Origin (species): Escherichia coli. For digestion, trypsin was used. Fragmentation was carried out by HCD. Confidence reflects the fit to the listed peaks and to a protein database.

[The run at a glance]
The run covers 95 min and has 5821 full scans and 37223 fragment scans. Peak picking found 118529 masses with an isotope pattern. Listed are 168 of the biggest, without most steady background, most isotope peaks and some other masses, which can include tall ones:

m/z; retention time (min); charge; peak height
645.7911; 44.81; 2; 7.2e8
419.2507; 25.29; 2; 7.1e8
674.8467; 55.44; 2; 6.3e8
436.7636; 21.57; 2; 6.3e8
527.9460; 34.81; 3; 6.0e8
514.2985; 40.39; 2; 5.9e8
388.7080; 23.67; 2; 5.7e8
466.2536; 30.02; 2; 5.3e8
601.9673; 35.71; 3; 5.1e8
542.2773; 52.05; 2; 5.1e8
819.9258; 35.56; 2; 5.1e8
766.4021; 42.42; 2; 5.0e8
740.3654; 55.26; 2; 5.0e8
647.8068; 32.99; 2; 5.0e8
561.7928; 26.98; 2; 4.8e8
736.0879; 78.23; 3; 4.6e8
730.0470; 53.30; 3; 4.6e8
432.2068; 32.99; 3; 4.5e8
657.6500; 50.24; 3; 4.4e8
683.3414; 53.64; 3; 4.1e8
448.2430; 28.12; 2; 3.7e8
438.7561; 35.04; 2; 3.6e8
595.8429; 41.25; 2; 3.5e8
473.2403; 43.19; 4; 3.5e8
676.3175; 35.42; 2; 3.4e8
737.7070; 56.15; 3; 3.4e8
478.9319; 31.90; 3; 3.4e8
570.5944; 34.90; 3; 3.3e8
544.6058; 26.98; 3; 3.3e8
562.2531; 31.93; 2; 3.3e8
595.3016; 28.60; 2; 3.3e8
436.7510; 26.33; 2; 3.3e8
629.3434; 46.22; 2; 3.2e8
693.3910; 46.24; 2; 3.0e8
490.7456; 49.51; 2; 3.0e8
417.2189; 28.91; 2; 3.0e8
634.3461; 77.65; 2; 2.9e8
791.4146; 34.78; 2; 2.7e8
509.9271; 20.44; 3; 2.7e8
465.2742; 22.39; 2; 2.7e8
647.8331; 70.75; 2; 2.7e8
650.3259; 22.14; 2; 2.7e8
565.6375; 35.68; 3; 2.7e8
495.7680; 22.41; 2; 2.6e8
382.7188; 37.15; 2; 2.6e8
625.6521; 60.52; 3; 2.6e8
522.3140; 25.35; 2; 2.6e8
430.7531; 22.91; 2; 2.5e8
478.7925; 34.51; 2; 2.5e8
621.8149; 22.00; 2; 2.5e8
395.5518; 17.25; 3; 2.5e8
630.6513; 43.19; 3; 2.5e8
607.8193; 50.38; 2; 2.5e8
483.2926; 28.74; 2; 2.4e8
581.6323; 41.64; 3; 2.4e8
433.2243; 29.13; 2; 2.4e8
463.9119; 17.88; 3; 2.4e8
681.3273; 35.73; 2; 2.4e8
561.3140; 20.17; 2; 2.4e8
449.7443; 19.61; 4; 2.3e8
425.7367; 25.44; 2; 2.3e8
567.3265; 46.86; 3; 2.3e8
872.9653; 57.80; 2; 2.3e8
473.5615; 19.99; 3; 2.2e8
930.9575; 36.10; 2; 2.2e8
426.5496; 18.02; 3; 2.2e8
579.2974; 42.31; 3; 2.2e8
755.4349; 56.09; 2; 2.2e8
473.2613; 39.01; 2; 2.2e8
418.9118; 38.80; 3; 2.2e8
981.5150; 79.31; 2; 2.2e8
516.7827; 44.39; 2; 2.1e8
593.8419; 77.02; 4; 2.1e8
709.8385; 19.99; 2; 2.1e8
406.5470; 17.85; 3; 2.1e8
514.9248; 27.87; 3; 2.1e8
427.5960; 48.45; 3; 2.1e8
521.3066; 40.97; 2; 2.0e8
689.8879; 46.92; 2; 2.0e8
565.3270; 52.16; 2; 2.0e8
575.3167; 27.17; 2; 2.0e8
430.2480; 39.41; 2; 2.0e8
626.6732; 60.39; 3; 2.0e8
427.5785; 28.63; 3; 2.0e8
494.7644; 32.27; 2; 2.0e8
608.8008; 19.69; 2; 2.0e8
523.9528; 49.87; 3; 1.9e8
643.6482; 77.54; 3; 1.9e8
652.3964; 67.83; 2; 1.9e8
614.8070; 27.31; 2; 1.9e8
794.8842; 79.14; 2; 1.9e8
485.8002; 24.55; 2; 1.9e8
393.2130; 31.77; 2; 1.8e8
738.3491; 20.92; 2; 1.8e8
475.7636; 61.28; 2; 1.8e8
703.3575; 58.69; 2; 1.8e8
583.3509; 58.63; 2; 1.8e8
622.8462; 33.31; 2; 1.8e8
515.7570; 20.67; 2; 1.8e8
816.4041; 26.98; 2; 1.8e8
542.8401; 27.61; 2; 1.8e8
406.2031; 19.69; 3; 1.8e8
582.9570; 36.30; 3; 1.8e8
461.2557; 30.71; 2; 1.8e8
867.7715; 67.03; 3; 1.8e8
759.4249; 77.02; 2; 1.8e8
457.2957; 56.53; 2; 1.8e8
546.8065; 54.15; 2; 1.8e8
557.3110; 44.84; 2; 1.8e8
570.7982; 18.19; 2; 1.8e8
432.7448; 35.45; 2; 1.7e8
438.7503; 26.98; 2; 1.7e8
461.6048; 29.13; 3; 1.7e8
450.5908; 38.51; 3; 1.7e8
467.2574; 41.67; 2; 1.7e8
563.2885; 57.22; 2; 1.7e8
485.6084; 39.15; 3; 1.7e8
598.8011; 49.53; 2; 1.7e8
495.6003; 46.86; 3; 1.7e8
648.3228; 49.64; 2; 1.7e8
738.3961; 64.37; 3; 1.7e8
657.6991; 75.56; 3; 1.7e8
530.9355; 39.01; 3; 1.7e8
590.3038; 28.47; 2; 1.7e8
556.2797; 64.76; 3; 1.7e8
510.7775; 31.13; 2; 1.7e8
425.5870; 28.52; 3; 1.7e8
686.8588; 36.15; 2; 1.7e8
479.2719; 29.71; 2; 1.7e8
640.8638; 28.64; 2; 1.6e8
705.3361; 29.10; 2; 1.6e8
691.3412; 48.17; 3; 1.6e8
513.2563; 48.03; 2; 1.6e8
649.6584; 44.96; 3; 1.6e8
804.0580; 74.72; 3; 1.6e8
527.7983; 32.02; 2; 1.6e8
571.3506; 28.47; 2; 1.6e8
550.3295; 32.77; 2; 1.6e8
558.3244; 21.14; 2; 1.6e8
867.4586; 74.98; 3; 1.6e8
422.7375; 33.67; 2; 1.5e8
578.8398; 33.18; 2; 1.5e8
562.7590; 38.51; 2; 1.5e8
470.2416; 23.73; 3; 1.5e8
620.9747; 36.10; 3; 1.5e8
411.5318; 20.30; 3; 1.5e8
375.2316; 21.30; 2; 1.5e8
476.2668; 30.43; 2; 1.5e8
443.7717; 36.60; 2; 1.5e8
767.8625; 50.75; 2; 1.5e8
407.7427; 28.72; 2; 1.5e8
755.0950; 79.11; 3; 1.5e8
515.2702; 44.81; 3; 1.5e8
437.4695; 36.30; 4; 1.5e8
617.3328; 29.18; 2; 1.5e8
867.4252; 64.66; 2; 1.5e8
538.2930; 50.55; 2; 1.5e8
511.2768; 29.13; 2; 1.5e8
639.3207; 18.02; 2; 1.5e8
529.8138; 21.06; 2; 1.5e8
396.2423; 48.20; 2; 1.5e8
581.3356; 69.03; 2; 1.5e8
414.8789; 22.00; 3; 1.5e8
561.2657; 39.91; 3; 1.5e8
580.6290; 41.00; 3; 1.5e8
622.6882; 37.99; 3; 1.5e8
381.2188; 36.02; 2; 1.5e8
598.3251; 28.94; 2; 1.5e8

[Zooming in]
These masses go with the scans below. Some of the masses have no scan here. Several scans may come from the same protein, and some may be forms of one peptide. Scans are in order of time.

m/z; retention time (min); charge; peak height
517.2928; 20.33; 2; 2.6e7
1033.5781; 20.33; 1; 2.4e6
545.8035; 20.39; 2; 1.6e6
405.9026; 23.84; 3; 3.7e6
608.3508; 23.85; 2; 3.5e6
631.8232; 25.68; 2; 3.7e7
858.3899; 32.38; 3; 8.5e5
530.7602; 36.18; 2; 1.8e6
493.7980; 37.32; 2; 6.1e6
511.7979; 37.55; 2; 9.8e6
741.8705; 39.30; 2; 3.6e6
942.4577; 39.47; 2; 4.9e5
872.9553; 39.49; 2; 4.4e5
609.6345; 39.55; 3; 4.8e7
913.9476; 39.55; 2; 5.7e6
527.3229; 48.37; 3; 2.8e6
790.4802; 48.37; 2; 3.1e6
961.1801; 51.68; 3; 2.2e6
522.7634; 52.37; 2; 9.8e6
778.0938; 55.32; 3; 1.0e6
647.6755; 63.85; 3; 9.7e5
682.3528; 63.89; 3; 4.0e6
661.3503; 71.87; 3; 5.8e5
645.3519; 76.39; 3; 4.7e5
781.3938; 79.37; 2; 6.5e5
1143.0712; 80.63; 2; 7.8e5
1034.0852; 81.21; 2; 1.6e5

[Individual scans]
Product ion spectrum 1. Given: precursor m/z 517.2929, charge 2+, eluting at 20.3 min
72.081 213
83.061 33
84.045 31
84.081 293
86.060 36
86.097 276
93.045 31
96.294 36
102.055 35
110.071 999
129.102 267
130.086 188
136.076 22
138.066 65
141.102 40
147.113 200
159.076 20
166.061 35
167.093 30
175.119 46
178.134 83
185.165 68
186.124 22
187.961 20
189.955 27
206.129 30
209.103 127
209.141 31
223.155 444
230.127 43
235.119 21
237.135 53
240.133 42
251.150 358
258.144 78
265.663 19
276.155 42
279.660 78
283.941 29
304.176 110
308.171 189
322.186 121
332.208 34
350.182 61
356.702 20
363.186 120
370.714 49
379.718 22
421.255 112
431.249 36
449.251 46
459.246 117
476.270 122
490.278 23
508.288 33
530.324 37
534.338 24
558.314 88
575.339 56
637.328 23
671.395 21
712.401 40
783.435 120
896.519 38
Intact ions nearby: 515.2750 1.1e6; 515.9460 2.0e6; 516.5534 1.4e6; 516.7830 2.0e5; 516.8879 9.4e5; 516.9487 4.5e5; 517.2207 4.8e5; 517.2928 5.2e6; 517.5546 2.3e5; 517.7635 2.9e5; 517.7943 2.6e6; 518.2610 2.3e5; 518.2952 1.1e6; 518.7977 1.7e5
Annotated peaks:
m/z 72.081: immonium V
m/z 84.045: immonium E-18
m/z 84.081: immonium K-17
m/z 86.097: immonium L/I
m/z 102.055: immonium E
m/z 110.071: immonium H
m/z 129.102: y1-18
m/z 130.086: y1-17
m/z 147.113: y1
m/z 209.103: AH internal
m/z 209.141: HV-28 internal
m/z 223.155: a2
m/z 230.127: b4^2+
m/z 237.135: HV internal
m/z 251.150: b2
m/z 258.144: y2-18
m/z 276.155: y2
m/z 279.660: b5^2+
m/z 304.176: b3-18
m/z 308.171: AHV internal
m/z 322.186: b3
m/z 356.702: y6^2+
m/z 363.186: y3
m/z 370.714: b7-18^2+
m/z 379.718: b7^2+
m/z 421.255: LAHV internal
m/z 431.249: a4
m/z 459.246: b4
m/z 476.270: y4
m/z 508.288: precursor-18^2+
m/z 558.314: b5
m/z 575.339: y5
m/z 671.395: b6
m/z 712.401: y6
m/z 783.435: y7
m/z 896.519: y8
Peptide: HLAHVLSEK
Confidence: very high, 99%

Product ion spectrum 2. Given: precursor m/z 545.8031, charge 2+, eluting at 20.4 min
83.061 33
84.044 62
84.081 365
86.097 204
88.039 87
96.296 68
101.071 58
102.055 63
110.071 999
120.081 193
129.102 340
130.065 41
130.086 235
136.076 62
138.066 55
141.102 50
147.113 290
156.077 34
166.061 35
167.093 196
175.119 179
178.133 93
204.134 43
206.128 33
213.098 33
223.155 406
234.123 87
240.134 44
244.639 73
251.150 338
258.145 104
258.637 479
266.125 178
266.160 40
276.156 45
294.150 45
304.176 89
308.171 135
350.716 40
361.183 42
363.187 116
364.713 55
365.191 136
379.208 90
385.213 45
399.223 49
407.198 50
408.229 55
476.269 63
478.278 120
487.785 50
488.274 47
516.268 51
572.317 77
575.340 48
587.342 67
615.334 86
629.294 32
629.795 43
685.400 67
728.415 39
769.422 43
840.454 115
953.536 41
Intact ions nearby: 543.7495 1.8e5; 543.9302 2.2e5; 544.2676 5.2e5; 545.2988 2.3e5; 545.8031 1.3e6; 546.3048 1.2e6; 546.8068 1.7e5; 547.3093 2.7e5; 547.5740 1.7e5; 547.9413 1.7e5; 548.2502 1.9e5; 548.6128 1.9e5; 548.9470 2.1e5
Relative to scan 1, this peptide measures about 57.02 Da heavier. Shared peaks include that scan's b2, y1, y2, y3, y4 and y5. Moved by the same mass, divided by the ion's charge: that scan's b4 to 516.268, b4^2+ to 258.637, b5 to 615.334, b5^2+ to 308.171, b6 to 728.415.
Annotated peaks:
m/z 84.044: immonium E-18
m/z 84.081: immonium K-17
m/z 86.097: immonium L/I
m/z 102.055: immonium E
m/z 110.071: immonium H
m/z 129.102: y1-18
m/z 130.086: y1-17
m/z 147.113: y1
m/z 223.155: a2
m/z 251.150: b2
m/z 258.145: y2-18
m/z 258.637: b4^2+
m/z 266.125: AH(cam) internal
m/z 276.156: y2
m/z 304.176: b3-18
m/z 308.171: b5^2+
m/z 363.187: y3
m/z 364.713: b6^2+
m/z 365.191: AH(cam)V internal
m/z 379.208: LAH(cam) internal
m/z 385.213: y6^2+
m/z 399.223: b7-18^2+
m/z 408.229: b7^2+
m/z 476.269: y4
m/z 478.278: LAH(cam)V internal
m/z 488.274: a4
m/z 516.268: b4
m/z 575.340: y5
m/z 587.342: a5
m/z 615.334: b5
m/z 728.415: b6
m/z 769.422: y6
m/z 840.454: y7
m/z 953.536: y8
Peptide: HLAH(cam)VLSEK
Confidence: high, 90%

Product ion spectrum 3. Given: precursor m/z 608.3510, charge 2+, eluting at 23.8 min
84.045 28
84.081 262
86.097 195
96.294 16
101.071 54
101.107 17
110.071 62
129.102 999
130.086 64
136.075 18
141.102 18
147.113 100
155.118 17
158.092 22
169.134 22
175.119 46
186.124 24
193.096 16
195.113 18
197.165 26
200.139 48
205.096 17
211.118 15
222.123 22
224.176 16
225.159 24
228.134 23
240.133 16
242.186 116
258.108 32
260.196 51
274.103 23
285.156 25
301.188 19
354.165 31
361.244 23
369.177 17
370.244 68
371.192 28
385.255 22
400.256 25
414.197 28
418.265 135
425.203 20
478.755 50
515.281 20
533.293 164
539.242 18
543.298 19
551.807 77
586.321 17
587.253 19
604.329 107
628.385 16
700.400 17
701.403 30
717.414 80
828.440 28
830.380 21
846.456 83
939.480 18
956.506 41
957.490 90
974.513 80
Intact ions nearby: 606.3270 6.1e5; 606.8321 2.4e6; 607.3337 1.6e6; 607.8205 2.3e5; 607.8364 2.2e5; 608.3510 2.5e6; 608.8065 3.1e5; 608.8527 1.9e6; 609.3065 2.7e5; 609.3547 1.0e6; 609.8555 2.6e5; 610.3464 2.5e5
Annotated peaks:
m/z 84.045: immonium E-18
m/z 84.081: immonium K-17
m/z 86.097: immonium L/I
m/z 101.071: immonium Q
m/z 101.107: immonium K
m/z 129.102: y1-18
m/z 130.086: y1-17
m/z 147.113: y1
m/z 224.176: b2-18
m/z 225.159: b2-17
m/z 242.186: b2
m/z 258.108: QE internal
m/z 260.196: y2
m/z 274.103: N(deam)GT internal
m/z 361.244: y3
m/z 370.244: b3
m/z 371.192: QEL internal
m/z 400.256: y4-18
m/z 418.265: y4
m/z 478.755: b9^2+
m/z 515.281: y5-18
m/z 533.293: y5
m/z 543.298: y10-17^2+
m/z 551.807: y10^2+
m/z 586.321: y6-18
m/z 604.329: y6
m/z 717.414: y7
m/z 828.440: y8-18
m/z 846.456: y8
m/z 939.480: b9-17
m/z 956.506: b9
m/z 957.490: y9-17
m/z 974.513: y9
Peptide: LKQELAN(deam)GTLK
Confidence: very high, 99%

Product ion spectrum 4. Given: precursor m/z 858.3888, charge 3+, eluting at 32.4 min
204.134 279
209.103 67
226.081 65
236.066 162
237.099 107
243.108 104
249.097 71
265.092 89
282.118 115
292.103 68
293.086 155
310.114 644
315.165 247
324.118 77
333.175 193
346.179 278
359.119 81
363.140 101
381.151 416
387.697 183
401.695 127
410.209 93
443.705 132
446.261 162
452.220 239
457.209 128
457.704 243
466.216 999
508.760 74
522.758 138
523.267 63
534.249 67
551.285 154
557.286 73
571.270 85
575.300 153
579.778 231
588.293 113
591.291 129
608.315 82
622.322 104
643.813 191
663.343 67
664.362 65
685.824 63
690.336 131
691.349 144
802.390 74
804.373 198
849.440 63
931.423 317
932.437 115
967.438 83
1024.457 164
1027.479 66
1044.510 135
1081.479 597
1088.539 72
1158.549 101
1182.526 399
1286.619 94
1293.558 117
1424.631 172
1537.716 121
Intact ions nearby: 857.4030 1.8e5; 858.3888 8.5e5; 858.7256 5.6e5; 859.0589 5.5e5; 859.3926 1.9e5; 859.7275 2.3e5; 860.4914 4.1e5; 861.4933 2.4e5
Annotated peaks: no assignments
Peptide: unknown

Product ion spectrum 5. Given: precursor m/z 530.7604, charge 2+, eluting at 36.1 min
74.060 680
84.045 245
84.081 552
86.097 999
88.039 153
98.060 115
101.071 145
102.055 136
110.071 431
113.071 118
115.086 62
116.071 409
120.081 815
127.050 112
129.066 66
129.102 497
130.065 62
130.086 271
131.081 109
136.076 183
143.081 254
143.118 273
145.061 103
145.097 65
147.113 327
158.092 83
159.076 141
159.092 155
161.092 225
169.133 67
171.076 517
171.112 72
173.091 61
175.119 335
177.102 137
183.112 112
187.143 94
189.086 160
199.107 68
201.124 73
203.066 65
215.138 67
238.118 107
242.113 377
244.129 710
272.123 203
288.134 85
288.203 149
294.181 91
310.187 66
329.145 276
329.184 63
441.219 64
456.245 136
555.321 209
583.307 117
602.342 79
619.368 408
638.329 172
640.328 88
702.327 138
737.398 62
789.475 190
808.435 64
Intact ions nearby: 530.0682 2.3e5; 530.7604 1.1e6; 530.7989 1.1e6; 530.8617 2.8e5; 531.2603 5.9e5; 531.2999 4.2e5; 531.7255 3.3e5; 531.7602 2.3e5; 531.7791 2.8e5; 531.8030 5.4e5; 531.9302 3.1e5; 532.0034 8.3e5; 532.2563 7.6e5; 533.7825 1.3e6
Annotated peaks:
m/z 74.060: immonium T
m/z 84.081: immonium K-17
m/z 120.081: immonium F
m/z 129.102: y1-18
m/z 130.086: y1-17
m/z 147.113: y1
m/z 161.092: a2
m/z 171.076: b2-18
m/z 189.086: b2
m/z 242.113: b3-18
m/z 294.181: y2
m/z 441.219: y3
m/z 638.329: y5-64
m/z 702.327: y5
m/z 737.398: y6-64
m/z 808.435: y7-64
Peptide: STAVFNM(ox)FK
Confidence: very high, 99%

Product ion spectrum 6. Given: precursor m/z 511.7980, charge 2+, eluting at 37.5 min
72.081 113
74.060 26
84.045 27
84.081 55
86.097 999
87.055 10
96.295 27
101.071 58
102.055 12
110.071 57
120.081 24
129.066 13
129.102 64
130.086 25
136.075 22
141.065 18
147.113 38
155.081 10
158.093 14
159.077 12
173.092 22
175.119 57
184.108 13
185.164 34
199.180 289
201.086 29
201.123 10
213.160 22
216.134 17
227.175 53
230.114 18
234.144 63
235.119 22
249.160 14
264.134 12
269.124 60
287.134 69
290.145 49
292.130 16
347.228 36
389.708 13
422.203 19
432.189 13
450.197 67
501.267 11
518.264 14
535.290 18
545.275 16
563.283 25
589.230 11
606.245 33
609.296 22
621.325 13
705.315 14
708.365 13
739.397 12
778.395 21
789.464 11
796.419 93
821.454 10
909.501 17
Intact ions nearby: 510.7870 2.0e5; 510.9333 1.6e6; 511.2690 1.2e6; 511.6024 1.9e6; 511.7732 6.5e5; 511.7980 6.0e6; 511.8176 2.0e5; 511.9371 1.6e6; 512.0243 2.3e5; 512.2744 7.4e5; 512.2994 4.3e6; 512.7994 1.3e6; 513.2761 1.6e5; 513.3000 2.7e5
Annotated peaks:
m/z 74.060: immonium T
m/z 84.045: immonium Q-17
m/z 84.081: immonium K-17
m/z 86.097: immonium L/I
m/z 101.071: immonium Q
m/z 129.102: y1-18
m/z 130.086: y1-17
m/z 136.075: immonium Y
m/z 141.065: GT-18 internal
m/z 147.113: y1
m/z 159.077: GT internal
m/z 199.180: a2
m/z 201.123: IS internal
m/z 216.134: y2-18
m/z 227.175: b2
m/z 230.114: TQ internal
m/z 234.144: y2
m/z 264.134: QY-28 internal
m/z 269.124: GTQ-18 internal
m/z 287.134: GTQ internal
m/z 292.130: QY internal
m/z 347.228: y3
m/z 389.708: y7-18^2+
m/z 450.197: GTQY internal
m/z 621.325: y5-17
m/z 739.397: y6
m/z 796.419: y7
m/z 909.501: y8
Peptide: LLGTQYISK
Confidence: very high, 99%

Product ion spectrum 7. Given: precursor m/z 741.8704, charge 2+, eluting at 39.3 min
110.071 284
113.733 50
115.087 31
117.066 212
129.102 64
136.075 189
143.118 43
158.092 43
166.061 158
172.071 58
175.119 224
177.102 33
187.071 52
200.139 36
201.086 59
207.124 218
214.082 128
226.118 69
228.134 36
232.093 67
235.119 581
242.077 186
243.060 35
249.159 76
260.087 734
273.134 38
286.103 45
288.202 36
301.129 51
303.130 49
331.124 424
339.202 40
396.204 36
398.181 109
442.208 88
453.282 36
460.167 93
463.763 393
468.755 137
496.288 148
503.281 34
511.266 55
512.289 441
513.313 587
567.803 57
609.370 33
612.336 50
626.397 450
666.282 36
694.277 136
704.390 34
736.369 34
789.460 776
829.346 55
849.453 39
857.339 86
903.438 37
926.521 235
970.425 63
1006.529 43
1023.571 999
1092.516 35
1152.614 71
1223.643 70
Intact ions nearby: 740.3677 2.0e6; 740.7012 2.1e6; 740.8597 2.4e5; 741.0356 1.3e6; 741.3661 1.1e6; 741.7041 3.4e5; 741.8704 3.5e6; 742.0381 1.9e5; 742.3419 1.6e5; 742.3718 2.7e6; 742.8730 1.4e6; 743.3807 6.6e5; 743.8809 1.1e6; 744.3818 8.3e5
Annotated peaks:
m/z 110.071: immonium H
m/z 117.066: a1
m/z 136.075: immonium Y
m/z 158.092: y1-17
m/z 175.119: y1
m/z 187.071: DA internal
m/z 201.086: AE internal
m/z 207.124: PH-28 internal
m/z 226.118: PQ internal
m/z 232.093: a2
m/z 235.119: PH internal
m/z 242.077: b2-18
m/z 260.087: b2
m/z 273.134: HY-28 internal
m/z 288.202: y2
m/z 301.129: HY internal
m/z 303.130: a3
m/z 331.124: b3
m/z 339.202: LPQ internal
m/z 398.181: PHY internal
m/z 460.167: b4
m/z 463.763: y7^2+
m/z 496.288: y4-17
m/z 511.266: PHYL internal
m/z 512.289: y8^2+
m/z 513.313: y4
m/z 567.803: y9-18^2+
m/z 609.370: y5-17
m/z 626.397: y5
m/z 666.282: a6
m/z 694.277: b6
m/z 789.460: y6
m/z 829.346: a7
m/z 857.339: b7
m/z 926.521: y7
m/z 970.425: b8
m/z 1023.571: y8
m/z 1152.614: y9
m/z 1223.643: y10
Peptide: (cam)-SDAEPHYLPQLR
Confidence: moderate, 70%

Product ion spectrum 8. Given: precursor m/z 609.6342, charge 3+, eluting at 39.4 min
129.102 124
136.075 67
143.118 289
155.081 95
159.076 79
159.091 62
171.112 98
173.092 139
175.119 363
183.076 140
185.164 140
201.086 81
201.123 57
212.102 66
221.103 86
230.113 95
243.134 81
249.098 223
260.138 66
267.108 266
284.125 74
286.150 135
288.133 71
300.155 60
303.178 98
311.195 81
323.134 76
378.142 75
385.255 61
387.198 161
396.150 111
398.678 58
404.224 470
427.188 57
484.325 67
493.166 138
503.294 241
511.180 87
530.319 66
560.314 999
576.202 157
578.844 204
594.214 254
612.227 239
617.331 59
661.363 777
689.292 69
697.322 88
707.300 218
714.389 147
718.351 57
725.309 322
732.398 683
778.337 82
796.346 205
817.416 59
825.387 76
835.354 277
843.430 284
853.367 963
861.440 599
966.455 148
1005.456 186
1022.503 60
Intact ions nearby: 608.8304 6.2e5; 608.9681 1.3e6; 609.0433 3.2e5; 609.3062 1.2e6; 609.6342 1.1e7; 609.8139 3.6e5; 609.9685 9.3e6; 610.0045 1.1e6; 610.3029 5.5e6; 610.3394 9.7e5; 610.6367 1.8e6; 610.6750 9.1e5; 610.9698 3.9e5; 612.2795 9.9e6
Annotated peaks:
m/z 143.118: GI-28 internal
m/z 155.081: AT-18 internal
m/z 159.076: TG internal
m/z 171.112: GI internal
m/z 173.092: AT internal
m/z 175.119: y1
m/z 183.076: EA-18 internal
m/z 201.086: EA internal
m/z 201.123: VT internal
m/z 212.102: TQ-18 internal
m/z 230.113: TQ internal
m/z 243.134: IE internal
m/z 249.098: b2-18
m/z 267.108: b2
m/z 286.150: y2-17
m/z 300.155: GIE internal
m/z 303.178: y2
m/z 378.142: b3-18
m/z 387.198: y3-17
m/z 396.150: b3
m/z 398.678: b7^2+
m/z 404.224: y3
m/z 427.188: b8^2+
m/z 493.166: b4-18
m/z 503.294: y4
m/z 511.180: b4
m/z 560.314: y5
m/z 594.214: b5-18
m/z 612.227: b5
m/z 661.363: y6
m/z 707.300: b6-18
m/z 714.389: y7-18
m/z 725.309: b6
m/z 732.398: y7
m/z 778.337: b7-18
m/z 796.346: b7
m/z 835.354: b8-18
m/z 843.430: y8-18
m/z 853.367: b8
m/z 861.440: y8
m/z 966.455: b9
Peptide: EHEDTLAGIEATGVTQR
Confidence: very high, 99%

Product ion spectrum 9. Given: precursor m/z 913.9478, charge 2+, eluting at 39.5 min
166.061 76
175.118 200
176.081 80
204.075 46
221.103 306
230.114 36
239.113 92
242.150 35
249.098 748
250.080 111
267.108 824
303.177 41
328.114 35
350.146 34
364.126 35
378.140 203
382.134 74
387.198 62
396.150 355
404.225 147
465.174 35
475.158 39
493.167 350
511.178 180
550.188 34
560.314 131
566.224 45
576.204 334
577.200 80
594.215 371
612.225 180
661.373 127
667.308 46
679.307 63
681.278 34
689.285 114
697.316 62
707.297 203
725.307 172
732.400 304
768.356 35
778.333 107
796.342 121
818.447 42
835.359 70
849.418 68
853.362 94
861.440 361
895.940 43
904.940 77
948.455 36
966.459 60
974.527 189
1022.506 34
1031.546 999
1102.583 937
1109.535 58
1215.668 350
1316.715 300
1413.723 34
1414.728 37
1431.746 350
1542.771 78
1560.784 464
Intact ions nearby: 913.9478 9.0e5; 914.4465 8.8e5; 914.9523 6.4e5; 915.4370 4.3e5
Same neutral mass as scan 8, at another charge and at about the same time. Recurring here: scan 8's b8, b9, y1, y2, y3, y5, y7 and y8.
Annotated peaks:
m/z 175.118: y1
m/z 230.114: TQ internal
m/z 239.113: a2
m/z 242.150: LAG internal
m/z 249.098: b2-18
m/z 267.108: b2
m/z 303.177: y2
m/z 364.126: HED-18 internal
m/z 378.140: b3-18
m/z 382.134: HED internal
m/z 387.198: y3-17
m/z 396.150: b3
m/z 404.225: y3
m/z 493.167: b4-18
m/z 511.178: b4
m/z 560.314: y5
m/z 594.215: b5-18
m/z 612.225: b5
m/z 697.316: a6
m/z 707.297: b6-18
m/z 725.307: b6
m/z 732.400: y7
m/z 768.356: a7
m/z 778.333: b7-18
m/z 796.342: b7
m/z 835.359: b8-18
m/z 849.418: y16^2+
m/z 853.362: b8
m/z 861.440: y8
m/z 904.940: precursor-18^2+
m/z 966.459: b9
m/z 974.527: y9
m/z 1031.546: y10
m/z 1102.583: y11
m/z 1215.668: y12
m/z 1316.715: y13
m/z 1413.723: y14-18
m/z 1414.728: y14-18 isotope
m/z 1431.746: y14
m/z 1542.771: y15-18
m/z 1560.784: y15
Peptide: EHEDTLAGIEATGVTQR
Confidence: very high, 99%

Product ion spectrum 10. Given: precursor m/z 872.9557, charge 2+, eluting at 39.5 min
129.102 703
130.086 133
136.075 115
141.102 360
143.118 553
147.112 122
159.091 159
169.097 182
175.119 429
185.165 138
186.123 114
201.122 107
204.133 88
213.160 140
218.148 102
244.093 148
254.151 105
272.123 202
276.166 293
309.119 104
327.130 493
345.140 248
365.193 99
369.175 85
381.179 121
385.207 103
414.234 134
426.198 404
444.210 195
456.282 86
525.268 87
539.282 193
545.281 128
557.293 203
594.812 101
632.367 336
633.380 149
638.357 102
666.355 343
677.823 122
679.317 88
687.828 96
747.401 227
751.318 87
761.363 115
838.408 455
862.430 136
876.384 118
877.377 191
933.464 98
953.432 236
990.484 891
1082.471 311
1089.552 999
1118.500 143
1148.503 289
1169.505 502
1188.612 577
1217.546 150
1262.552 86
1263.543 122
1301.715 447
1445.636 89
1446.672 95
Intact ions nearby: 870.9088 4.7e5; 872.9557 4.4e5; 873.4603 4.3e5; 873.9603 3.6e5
Annotated peaks:
m/z 175.119: y1
m/z 185.165: VL-28 internal
m/z 201.122: TV internal
m/z 213.160: VL internal
m/z 244.093: b3
m/z 276.166: y2
m/z 327.130: b4-18
m/z 345.140: b4
m/z 426.198: b5-18
m/z 444.210: b5
m/z 539.282: b6-18
m/z 545.281: y10^2+
m/z 557.293: b6
m/z 594.812: y11^2+
m/z 632.367: y5
m/z 638.357: b7-18
m/z 747.401: y6
m/z 862.430: y7
m/z 933.464: y8
m/z 990.484: y9
m/z 1089.552: y10
m/z 1188.612: y11
m/z 1301.715: y12
Peptide: GDATVLVVGADDKVETR
Confidence: very high, 99%

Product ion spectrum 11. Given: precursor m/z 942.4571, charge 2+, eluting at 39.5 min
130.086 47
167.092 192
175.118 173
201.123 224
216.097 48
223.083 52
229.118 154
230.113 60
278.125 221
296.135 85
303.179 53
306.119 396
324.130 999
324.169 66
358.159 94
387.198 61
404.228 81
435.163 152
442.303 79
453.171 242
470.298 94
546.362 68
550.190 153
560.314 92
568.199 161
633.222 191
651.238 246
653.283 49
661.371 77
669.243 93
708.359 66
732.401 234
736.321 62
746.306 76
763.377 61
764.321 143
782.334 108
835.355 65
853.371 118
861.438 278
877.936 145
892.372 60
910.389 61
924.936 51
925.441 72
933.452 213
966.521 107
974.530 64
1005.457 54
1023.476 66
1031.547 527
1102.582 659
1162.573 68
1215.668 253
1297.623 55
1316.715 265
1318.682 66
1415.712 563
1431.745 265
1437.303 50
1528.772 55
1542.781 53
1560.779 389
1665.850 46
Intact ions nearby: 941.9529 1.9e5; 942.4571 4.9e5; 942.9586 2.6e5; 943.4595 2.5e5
Annotated peaks:
m/z 175.118: y1
m/z 201.123: VT internal
m/z 230.113: TQ internal
m/z 296.135: a2
m/z 303.179: y2
m/z 306.119: b2-18
m/z 324.130: b2
m/z 387.198: y3-17
m/z 404.228: y3
m/z 435.163: b3-18
m/z 453.171: b3
m/z 550.190: b4-18
m/z 560.314: y5
m/z 568.199: b4
m/z 651.238: b5-18
m/z 661.371: y6
m/z 669.243: b5
m/z 732.401: y7
m/z 764.321: b6-18
m/z 782.334: b6
m/z 835.355: b7-18
m/z 853.371: b7
m/z 861.438: y8
m/z 877.936: y16^2+
m/z 892.372: b8-18
m/z 910.389: b8
m/z 933.452: precursor-18^2+
m/z 974.530: y9
m/z 1005.457: b9-18
m/z 1023.476: b9
m/z 1031.547: y10
m/z 1102.582: y11
m/z 1215.668: y12
m/z 1316.715: y13
m/z 1431.745: y14
m/z 1542.781: y15-18
m/z 1560.779: y15
Peptide: EH(cam)EDTLAGIEATGVTQR
Confidence: low, 45%
Runners-up: (cam)-EHEDTLAGIEATGVTQR - very low, 30%
Positional isomers that this scan does not fully resolve.

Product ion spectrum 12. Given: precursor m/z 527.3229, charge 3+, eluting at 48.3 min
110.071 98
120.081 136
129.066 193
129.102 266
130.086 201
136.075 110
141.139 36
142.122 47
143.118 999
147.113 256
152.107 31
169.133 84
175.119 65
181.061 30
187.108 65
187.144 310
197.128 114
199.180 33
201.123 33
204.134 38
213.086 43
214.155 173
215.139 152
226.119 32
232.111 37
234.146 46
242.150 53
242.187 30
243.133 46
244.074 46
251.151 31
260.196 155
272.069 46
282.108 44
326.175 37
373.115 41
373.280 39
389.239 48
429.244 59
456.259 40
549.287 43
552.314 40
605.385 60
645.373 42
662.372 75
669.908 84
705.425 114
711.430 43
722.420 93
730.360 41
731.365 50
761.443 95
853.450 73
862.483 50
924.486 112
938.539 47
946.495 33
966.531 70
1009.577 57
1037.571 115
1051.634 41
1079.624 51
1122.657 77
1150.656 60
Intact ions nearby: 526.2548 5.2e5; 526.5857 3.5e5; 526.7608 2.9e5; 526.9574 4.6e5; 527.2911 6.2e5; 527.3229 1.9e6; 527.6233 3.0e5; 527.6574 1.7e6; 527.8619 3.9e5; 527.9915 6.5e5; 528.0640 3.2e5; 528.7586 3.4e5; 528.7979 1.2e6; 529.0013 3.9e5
Annotated peaks:
m/z 129.102: y1-18
m/z 130.086: y1-17
m/z 143.118: a1
m/z 147.113: y1
m/z 187.108: VS internal
m/z 187.144: y3^2+
m/z 214.155: a2
m/z 226.119: PQ internal
m/z 242.150: b2
m/z 242.187: y2-18
m/z 260.196: y2
m/z 373.280: y3
m/z 456.259: AEVR internal
m/z 605.385: y11^2+
m/z 669.908: y12^2+
m/z 705.425: y13^2+
m/z 1009.577: a9
m/z 1037.571: b9
Peptide: (cam)-IAEVRPQVSGIILK
Confidence: high, 85%

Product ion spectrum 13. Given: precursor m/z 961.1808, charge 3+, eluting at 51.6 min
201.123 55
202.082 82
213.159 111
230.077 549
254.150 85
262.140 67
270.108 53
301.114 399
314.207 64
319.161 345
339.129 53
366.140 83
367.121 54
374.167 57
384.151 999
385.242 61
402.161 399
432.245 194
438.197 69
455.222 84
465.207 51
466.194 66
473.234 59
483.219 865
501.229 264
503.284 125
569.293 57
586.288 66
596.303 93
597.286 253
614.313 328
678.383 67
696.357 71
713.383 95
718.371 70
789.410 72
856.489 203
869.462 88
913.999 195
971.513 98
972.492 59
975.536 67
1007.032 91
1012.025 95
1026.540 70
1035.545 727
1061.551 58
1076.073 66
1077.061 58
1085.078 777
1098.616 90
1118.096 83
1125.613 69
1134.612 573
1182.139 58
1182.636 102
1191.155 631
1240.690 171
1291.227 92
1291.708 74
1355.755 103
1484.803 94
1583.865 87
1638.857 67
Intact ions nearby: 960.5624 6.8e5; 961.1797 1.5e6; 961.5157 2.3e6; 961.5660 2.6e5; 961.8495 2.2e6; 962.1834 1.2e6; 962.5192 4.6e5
Annotated peaks:
m/z 201.123: TV internal
m/z 202.082: a2
m/z 213.159: VL internal
m/z 230.077: b2
m/z 262.140: y2
m/z 301.114: b3
m/z 314.207: TVL internal
m/z 319.161: y3
m/z 374.167: a4
m/z 384.151: b4-18
m/z 385.242: ATVL internal
m/z 402.161: b4
m/z 432.245: y4
m/z 473.234: a5
m/z 483.219: b5-18
m/z 501.229: b5
m/z 503.284: y5
m/z 596.303: b6-18
m/z 614.313: b6
m/z 678.383: y13^2+
m/z 713.383: b7
m/z 718.371: y7
m/z 789.410: y8
m/z 856.489: y16^2+
m/z 869.462: b9
m/z 913.999: y17^2+
m/z 971.513: y18^2+
m/z 1007.032: y19^2+
m/z 1026.540: y20-18^2+
m/z 1035.545: y20^2+
m/z 1076.073: y21-18^2+
m/z 1085.078: y21^2+
m/z 1098.616: y11
m/z 1125.613: y22-18^2+
m/z 1134.612: y22^2+
m/z 1182.139: y23-18^2+
m/z 1182.636: y23-17^2+
m/z 1191.155: y23^2+
m/z 1240.690: y24^2+
m/z 1355.755: y13
m/z 1484.803: y14
m/z 1583.865: y15
Peptide: (cam)-GDATVLVVGADDKVETRPIVASQAIGDK
Confidence: moderate, 70%

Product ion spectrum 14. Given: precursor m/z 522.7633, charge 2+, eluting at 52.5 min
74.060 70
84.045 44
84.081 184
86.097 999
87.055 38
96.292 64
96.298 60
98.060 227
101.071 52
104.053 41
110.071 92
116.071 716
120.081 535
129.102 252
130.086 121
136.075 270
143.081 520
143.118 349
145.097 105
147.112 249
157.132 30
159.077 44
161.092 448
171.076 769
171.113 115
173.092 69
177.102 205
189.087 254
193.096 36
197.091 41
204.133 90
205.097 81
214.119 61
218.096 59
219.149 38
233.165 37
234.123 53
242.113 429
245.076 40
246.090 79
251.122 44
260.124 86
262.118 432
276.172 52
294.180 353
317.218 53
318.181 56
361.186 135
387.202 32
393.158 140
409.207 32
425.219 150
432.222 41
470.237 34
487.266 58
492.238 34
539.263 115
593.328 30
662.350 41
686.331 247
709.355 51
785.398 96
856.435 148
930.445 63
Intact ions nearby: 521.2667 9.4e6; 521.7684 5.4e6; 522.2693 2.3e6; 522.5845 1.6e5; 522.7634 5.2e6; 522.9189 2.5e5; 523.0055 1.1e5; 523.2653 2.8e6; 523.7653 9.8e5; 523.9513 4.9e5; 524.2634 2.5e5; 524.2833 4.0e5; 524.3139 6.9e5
Against scan 5, this peptide measures about 15.99 Da lighter. Recurring here: scan 5's b2, y1 and y2. Moved by the same mass: scan 5's y3 to 425.219, y5 to 686.331.
Annotated peaks:
m/z 74.060: immonium T
m/z 84.081: immonium K-17
m/z 87.055: immonium N
m/z 104.053: immonium M
m/z 120.081: immonium F
m/z 129.102: y1-18
m/z 130.086: y1-17
m/z 147.112: y1
m/z 161.092: a2
m/z 171.076: b2-18
m/z 189.087: b2
m/z 242.113: b3-18
m/z 260.124: b3
m/z 276.172: y2-18
m/z 294.180: y2
m/z 318.181: AVF internal
m/z 361.186: VFN internal
m/z 393.158: FNM internal
m/z 425.219: y3
m/z 432.222: AVFN internal
m/z 470.237: y8-18^2+
m/z 539.263: y4
m/z 686.331: y5
m/z 785.398: y6
m/z 856.435: y7
Peptide: STAVFNMFK
Confidence: very high, 99%

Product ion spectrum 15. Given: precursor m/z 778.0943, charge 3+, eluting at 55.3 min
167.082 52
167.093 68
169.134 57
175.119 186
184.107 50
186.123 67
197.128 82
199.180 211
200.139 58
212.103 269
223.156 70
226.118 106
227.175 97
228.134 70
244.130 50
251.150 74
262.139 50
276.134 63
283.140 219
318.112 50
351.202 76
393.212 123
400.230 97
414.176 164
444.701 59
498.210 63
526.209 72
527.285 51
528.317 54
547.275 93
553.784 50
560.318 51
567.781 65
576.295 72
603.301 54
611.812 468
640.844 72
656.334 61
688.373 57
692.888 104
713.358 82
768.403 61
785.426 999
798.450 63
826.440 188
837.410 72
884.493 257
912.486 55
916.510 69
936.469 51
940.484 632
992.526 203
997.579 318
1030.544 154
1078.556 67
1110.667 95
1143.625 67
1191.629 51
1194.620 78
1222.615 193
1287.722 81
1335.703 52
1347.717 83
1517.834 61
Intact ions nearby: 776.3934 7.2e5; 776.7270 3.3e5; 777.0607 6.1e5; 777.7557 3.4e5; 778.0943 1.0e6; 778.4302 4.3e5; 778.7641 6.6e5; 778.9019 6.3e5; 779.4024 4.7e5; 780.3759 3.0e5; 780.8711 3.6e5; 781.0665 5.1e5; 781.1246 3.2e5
Annotated peaks:
m/z 169.134: VP-28 internal
m/z 175.119: y1
m/z 184.107: NP-28 internal
m/z 197.128: VP internal
m/z 199.180: IL-28 internal
m/z 200.139: LN-28 internal
m/z 212.103: NP internal
m/z 226.118: PQ internal
m/z 227.175: IL internal
m/z 228.134: LN internal
m/z 283.140: PNA internal
m/z 560.318: y5
m/z 567.781: b10-17^2+
m/z 576.295: b10^2+
m/z 603.301: b11-17^2+
m/z 611.812: b11^2+
m/z 656.334: b5
m/z 688.373: y6
m/z 713.358: b6
m/z 768.403: y7-17
m/z 785.426: y7
m/z 798.450: a7
m/z 826.440: b7
m/z 884.493: y8
m/z 912.486: a8
m/z 940.484: b8
m/z 997.579: y9
m/z 1110.667: y10
m/z 1194.620: a11
m/z 1222.615: b11
m/z 1335.703: b12
Peptide: (cam)-ARLEEGLNPNAILVPQQGVTR
Confidence: low, 50%
Runners-up: ARLE(cam)EGLNPNAILVPQQGVTR - very low, 10%
Positional isomers that this scan does not fully resolve.

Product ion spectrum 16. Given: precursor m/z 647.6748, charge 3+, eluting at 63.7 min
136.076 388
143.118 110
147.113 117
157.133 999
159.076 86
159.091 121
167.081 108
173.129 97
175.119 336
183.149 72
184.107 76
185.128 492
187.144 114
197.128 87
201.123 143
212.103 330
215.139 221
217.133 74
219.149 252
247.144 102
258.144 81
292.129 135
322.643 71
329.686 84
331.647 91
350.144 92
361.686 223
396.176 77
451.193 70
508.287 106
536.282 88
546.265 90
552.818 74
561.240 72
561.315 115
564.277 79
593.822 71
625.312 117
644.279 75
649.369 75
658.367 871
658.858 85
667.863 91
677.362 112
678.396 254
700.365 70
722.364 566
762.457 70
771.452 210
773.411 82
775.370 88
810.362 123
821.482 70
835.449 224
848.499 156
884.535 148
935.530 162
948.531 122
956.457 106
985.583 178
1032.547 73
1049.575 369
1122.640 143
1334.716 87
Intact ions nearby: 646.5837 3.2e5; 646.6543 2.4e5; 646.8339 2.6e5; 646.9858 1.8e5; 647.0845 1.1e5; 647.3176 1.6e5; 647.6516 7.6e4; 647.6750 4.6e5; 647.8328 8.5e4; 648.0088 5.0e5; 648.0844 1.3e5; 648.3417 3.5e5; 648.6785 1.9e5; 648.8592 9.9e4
Annotated peaks:
m/z 157.133: a2
m/z 175.119: y1
m/z 185.128: b2
m/z 329.686: y6-64^2+
m/z 350.144: PDH internal
m/z 361.686: y6^2+
m/z 451.193: PDHT internal
m/z 561.240: PNPDH internal
m/z 561.315: y5-64
m/z 564.277: PDHTL internal
m/z 593.822: y10^2+
m/z 625.312: y5
m/z 658.367: y6-64
m/z 658.858: b12^2+
m/z 677.362: PDHTLL internal
m/z 722.364: y6
m/z 771.452: y7-64
m/z 835.449: y7
m/z 884.535: y8-64
m/z 948.531: y8
m/z 985.583: y9-64
m/z 1032.547: y9-17
m/z 1049.575: y9
m/z 1122.640: y10-64
m/z 1334.716: y12-64
Peptide: AIFPNPDHTLLPGM(ox)FVR
Confidence: very high, 99%
Probably mixed in: VFNSGLGISVFR, charge 2, m/z 648.36; its peaks: b2 247.144, y4 508.287, y6 678.396, y8 848.499, y9 935.530

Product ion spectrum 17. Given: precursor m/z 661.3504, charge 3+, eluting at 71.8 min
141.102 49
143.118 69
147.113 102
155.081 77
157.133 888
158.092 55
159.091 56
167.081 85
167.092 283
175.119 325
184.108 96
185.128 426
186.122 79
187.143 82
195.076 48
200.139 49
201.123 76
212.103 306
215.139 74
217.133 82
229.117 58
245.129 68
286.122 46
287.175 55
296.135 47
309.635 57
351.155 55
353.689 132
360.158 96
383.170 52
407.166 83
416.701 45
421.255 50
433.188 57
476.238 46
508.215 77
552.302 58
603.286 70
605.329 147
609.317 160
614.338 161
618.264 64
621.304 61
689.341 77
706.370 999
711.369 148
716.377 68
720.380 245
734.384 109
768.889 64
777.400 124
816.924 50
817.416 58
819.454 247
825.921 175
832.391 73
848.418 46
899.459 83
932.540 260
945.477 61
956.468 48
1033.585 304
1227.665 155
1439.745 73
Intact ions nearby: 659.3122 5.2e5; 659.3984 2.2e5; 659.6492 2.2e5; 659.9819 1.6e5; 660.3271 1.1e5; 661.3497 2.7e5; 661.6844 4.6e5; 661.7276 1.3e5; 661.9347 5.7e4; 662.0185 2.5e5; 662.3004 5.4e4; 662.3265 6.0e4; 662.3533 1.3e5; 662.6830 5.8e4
Compared with scan 16, the neutral mass is about 41.03 Da heavier. Shared peaks include scan 16's b2 and y1. Moved by the same mass, divided by the ion's charge: that scan's y10^2+ to 614.338.
Annotated peaks:
m/z 155.081: PG internal
m/z 157.133: a2
m/z 158.092: y1-17
m/z 175.119: y1
m/z 184.108: PN-28 internal
m/z 185.128: b2
m/z 187.143: TL-28 internal
m/z 212.103: PN internal
m/z 215.139: TL internal
m/z 217.133: FP-28 internal
m/z 245.129: FP internal
m/z 286.122: PGM internal
m/z 296.135: H(cam)T internal
m/z 353.689: y6^2+
m/z 407.166: PDH(cam) internal
m/z 421.255: y3
m/z 433.188: PGMF internal
m/z 508.215: PDH(cam)T internal
m/z 552.302: y4
m/z 605.329: y10-18^2+
m/z 609.317: y5
m/z 614.338: y10^2+
m/z 618.264: PNPDH(cam) internal
m/z 689.341: y6-17
m/z 706.370: y6
m/z 711.369: y12-18^2+
m/z 720.380: y12^2+
m/z 734.384: PDH(cam)TLL internal
m/z 768.889: y13-17^2+
m/z 777.400: y13^2+
m/z 816.924: y14-18^2+
m/z 817.416: y14-17^2+
m/z 819.454: y7
m/z 825.921: y14^2+
m/z 899.459: y15^2+
m/z 932.540: y8
m/z 1033.585: y9
m/z 1227.665: y10
m/z 1439.745: y12
Peptide: AIFPNPDH(cam)TLLPGMFVR
Confidence: high, 90%

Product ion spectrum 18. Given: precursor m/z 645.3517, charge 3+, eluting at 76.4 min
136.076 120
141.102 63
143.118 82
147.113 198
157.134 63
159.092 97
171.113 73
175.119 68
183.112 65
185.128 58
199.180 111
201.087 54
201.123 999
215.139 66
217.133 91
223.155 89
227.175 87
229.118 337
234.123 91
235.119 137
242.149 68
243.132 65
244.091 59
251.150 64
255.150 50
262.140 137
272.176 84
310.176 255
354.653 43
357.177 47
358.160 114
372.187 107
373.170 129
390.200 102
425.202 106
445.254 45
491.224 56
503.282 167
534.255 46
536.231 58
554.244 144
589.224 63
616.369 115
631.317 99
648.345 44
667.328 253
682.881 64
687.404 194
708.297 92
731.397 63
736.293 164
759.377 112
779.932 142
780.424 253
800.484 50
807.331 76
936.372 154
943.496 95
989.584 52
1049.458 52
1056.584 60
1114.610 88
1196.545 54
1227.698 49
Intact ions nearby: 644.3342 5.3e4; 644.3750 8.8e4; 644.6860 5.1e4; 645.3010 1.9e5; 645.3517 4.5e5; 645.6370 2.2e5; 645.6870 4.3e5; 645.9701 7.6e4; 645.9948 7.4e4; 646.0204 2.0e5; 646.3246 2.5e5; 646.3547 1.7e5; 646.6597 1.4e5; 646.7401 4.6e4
Annotated peaks:
m/z 147.113: y1
m/z 157.134: IA-28 internal
m/z 185.128: IA internal
m/z 199.180: LL-28 internal
m/z 201.123: a2
m/z 223.155: HI-28 internal
m/z 227.175: LL internal
m/z 229.118: b2
m/z 235.119: PH internal
m/z 242.149: QL internal
m/z 244.091: DQ internal
m/z 251.150: HI internal
m/z 262.140: y2
m/z 357.177: DQL internal
m/z 372.187: y3-18
m/z 373.170: y3-17
m/z 390.200: y3
m/z 445.254: PPHI internal
m/z 503.282: y4
m/z 616.369: y5
m/z 631.317: PPHIAD internal
m/z 682.881: y12^2+
m/z 687.404: y6
m/z 731.397: y13^2+
m/z 779.932: y14^2+
m/z 800.484: y7
m/z 1114.610: y10
m/z 1227.698: y11
Peptide: DLFPPHIADQLALLQDK
Confidence: very high, 99%

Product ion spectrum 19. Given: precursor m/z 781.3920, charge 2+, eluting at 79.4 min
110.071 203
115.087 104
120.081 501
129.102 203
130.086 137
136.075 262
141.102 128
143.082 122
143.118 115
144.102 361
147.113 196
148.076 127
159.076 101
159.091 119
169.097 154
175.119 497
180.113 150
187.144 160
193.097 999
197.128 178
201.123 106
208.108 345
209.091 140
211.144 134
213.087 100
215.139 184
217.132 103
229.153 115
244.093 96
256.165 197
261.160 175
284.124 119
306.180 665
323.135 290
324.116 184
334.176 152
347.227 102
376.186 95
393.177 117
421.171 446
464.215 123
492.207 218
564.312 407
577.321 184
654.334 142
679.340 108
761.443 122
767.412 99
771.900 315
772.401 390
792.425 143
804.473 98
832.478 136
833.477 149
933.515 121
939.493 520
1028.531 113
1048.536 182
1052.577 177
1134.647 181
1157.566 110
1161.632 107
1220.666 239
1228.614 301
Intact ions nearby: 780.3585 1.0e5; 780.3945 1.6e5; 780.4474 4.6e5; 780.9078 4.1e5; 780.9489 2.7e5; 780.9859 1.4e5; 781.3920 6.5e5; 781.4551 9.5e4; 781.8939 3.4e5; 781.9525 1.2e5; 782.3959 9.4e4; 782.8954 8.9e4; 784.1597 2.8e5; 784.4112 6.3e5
Annotated peaks:
m/z 120.081: immonium F
m/z 136.075: immonium Y
m/z 175.119: y1
m/z 193.097: a1
m/z 306.180: a2
m/z 334.176: b2
m/z 654.334: y5
m/z 767.412: y6
m/z 1028.531: y8
m/z 1157.566: y9
m/z 1228.614: y10
Peptide: (cam)-YLAENFIAFFNR
Confidence: moderate, 65%

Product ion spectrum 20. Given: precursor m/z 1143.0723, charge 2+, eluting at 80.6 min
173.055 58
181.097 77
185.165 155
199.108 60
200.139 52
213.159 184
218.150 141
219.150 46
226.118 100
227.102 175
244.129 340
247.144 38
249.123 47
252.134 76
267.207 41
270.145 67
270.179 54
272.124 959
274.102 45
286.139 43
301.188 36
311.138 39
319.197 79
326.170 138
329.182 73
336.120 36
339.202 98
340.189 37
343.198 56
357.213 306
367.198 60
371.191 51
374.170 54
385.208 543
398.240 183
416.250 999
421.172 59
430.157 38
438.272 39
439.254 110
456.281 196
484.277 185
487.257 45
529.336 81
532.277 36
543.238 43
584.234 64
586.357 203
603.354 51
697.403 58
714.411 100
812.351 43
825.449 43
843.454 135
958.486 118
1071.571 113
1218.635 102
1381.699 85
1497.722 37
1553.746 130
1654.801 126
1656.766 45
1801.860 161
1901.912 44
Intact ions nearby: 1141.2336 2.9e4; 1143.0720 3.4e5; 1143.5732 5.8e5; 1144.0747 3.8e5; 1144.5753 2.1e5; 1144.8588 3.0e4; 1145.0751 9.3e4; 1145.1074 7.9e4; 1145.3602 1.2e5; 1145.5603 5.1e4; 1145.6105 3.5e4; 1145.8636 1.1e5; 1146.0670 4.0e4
Annotated peaks:
m/z 173.055: b2
m/z 181.097: PT-18 internal
m/z 185.165: VL-28 internal
m/z 199.108: PT internal
m/z 200.139: y2-18
m/z 213.159: VL internal
m/z 218.150: y2
m/z 219.150: VF-28 internal
m/z 244.129: a3
m/z 247.144: VF internal
m/z 249.123: FT internal
m/z 252.134: PTA-18 internal
m/z 270.145: PTA internal
m/z 270.179: GVL internal
m/z 272.124: b3
m/z 274.102: TGD internal
m/z 301.188: y3-18
m/z 311.138: YF internal
m/z 319.197: y3
m/z 336.120: GDY internal
m/z 357.213: a4
m/z 367.198: b4-18
m/z 385.208: b4
m/z 398.240: y4-18
m/z 416.250: y4
m/z 421.172: FTGD internal
m/z 430.157: DEQG internal
m/z 456.281: a5
m/z 484.277: b5
m/z 529.336: y5
m/z 586.357: y6
m/z 714.411: y7
m/z 825.449: y8-18
m/z 843.454: y8
m/z 958.486: y9
m/z 1071.571: y10
m/z 1218.635: y11
m/z 1381.699: y12
m/z 1553.746: y14
m/z 1654.801: y15
m/z 1801.860: y16
Peptide: N(deam)GVLVFTGDYFLDEQGLPTAK
Confidence: very high, 98%

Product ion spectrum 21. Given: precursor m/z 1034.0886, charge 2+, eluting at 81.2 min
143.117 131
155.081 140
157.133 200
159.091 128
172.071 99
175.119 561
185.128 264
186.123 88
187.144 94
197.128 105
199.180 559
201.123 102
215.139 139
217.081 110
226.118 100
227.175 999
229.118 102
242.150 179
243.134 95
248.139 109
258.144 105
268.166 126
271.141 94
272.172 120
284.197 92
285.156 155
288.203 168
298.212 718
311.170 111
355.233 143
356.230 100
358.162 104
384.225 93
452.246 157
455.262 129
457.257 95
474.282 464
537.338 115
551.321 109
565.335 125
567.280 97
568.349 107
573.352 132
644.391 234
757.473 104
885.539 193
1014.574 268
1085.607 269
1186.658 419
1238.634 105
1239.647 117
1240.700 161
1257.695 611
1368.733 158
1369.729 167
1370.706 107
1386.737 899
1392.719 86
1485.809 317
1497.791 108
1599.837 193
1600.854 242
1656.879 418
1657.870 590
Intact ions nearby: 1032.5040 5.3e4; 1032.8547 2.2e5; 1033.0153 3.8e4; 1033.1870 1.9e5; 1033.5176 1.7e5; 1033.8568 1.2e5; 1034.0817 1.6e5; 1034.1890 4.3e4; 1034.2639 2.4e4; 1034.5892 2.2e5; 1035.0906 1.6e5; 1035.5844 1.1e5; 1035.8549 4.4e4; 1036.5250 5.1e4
Annotated peaks:
m/z 157.133: LA-28 internal
m/z 159.091: immonium W
m/z 172.071: GN internal
m/z 175.119: y1
m/z 185.128: LA internal
m/z 199.180: a2
m/z 201.123: VE-28 internal
m/z 227.175: b2
m/z 229.118: VE internal
m/z 242.150: QI internal
m/z 271.141: GNV internal
m/z 284.197: IAV internal
m/z 285.156: LGN internal
m/z 288.203: y2
m/z 298.212: b3
m/z 355.233: LALG internal
m/z 384.225: LGNV internal
m/z 457.257: y3-17
m/z 474.282: y3
m/z 565.335: b6-17
m/z 573.352: y4
m/z 644.391: y5
m/z 757.473: y6
m/z 885.539: y7
m/z 1014.574: y8
m/z 1085.607: y9
m/z 1186.658: y10
m/z 1257.695: y11
m/z 1368.733: y12-18
m/z 1369.729: y12-18 isotope
m/z 1386.737: y12
m/z 1485.809: y13
m/z 1599.837: y14
m/z 1656.879: y15
m/z 1657.870: y15 isotope
Peptide: ILALGNVEATAEQIAVWLR
Confidence: very high, 99%

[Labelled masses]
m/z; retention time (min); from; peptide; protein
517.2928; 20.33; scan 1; HLAHVLSEK; yciN
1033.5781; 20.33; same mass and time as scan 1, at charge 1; HLAHVLSEK; yciN
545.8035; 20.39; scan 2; HLAH(cam)VLSEK; yciN
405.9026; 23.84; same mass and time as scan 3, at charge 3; LKQELAN(deam)GTLK; acrA
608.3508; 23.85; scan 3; LKQELAN(deam)GTLK; acrA
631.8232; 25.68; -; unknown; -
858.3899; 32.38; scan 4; unknown; -
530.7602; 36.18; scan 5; STAVFNM(ox)FK; yciN
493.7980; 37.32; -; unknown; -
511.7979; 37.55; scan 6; LLGTQYISK; acrA
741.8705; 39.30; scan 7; (cam)-SDAEPHYLPQLR (uncertain); minE, if the peptide is right
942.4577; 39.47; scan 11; EH(cam)EDTLAGIEATGVTQR (only a guess); yciN, if the peptide is right
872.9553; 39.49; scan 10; GDATVLVVGADDKVETR; acrA
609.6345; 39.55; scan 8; EHEDTLAGIEATGVTQR; yciN
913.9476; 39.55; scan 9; EHEDTLAGIEATGVTQR; yciN
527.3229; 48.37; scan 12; (cam)-IAEVRPQVSGIILK; acrA
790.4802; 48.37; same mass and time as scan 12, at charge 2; (cam)-IAEVRPQVSGIILK; acrA
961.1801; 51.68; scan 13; (cam)-GDATVLVVGADDKVETRPIVASQAIGDK (uncertain); acrA, if the peptide is right
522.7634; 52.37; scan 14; STAVFNMFK; yciN
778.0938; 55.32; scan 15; (cam)-ARLEEGLNPNAILVPQQGVTR (uncertain); acrA, if the peptide is right
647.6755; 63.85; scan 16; AIFPNPDHTLLPGM(ox)FVR; acrA
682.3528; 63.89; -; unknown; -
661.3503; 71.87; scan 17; AIFPNPDH(cam)TLLPGMFVR; acrA
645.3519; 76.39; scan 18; DLFPPHIADQLALLQDK; ubiB
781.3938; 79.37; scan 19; (cam)-YLAENFIAFFNR (uncertain); ubiB, if the peptide is right
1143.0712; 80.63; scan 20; N(deam)GVLVFTGDYFLDEQGLPTAK; yciN
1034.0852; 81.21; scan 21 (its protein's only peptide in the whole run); ILALGNVEATAEQIAVWLR; yehS (rests on one peptide)

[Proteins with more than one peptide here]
- Scans 1, 2, 5, 8, 9, 14 and 20: 4 peptides of Protein YciN (yciN, P0AB63). These scans cover residues 23-78 of its 83 residues. Scan 11 may belong here too.
- Scans 3, 6, 10, 12, 16 and 17: 5 peptides of Multidrug efflux pump subunit AcrA (acrA, P0AE07). These scans cover residues 65-78, 132-140, 226-236, 278-294 and 319-335 of its 397 residues. Scans 13 and 15 may belong here too.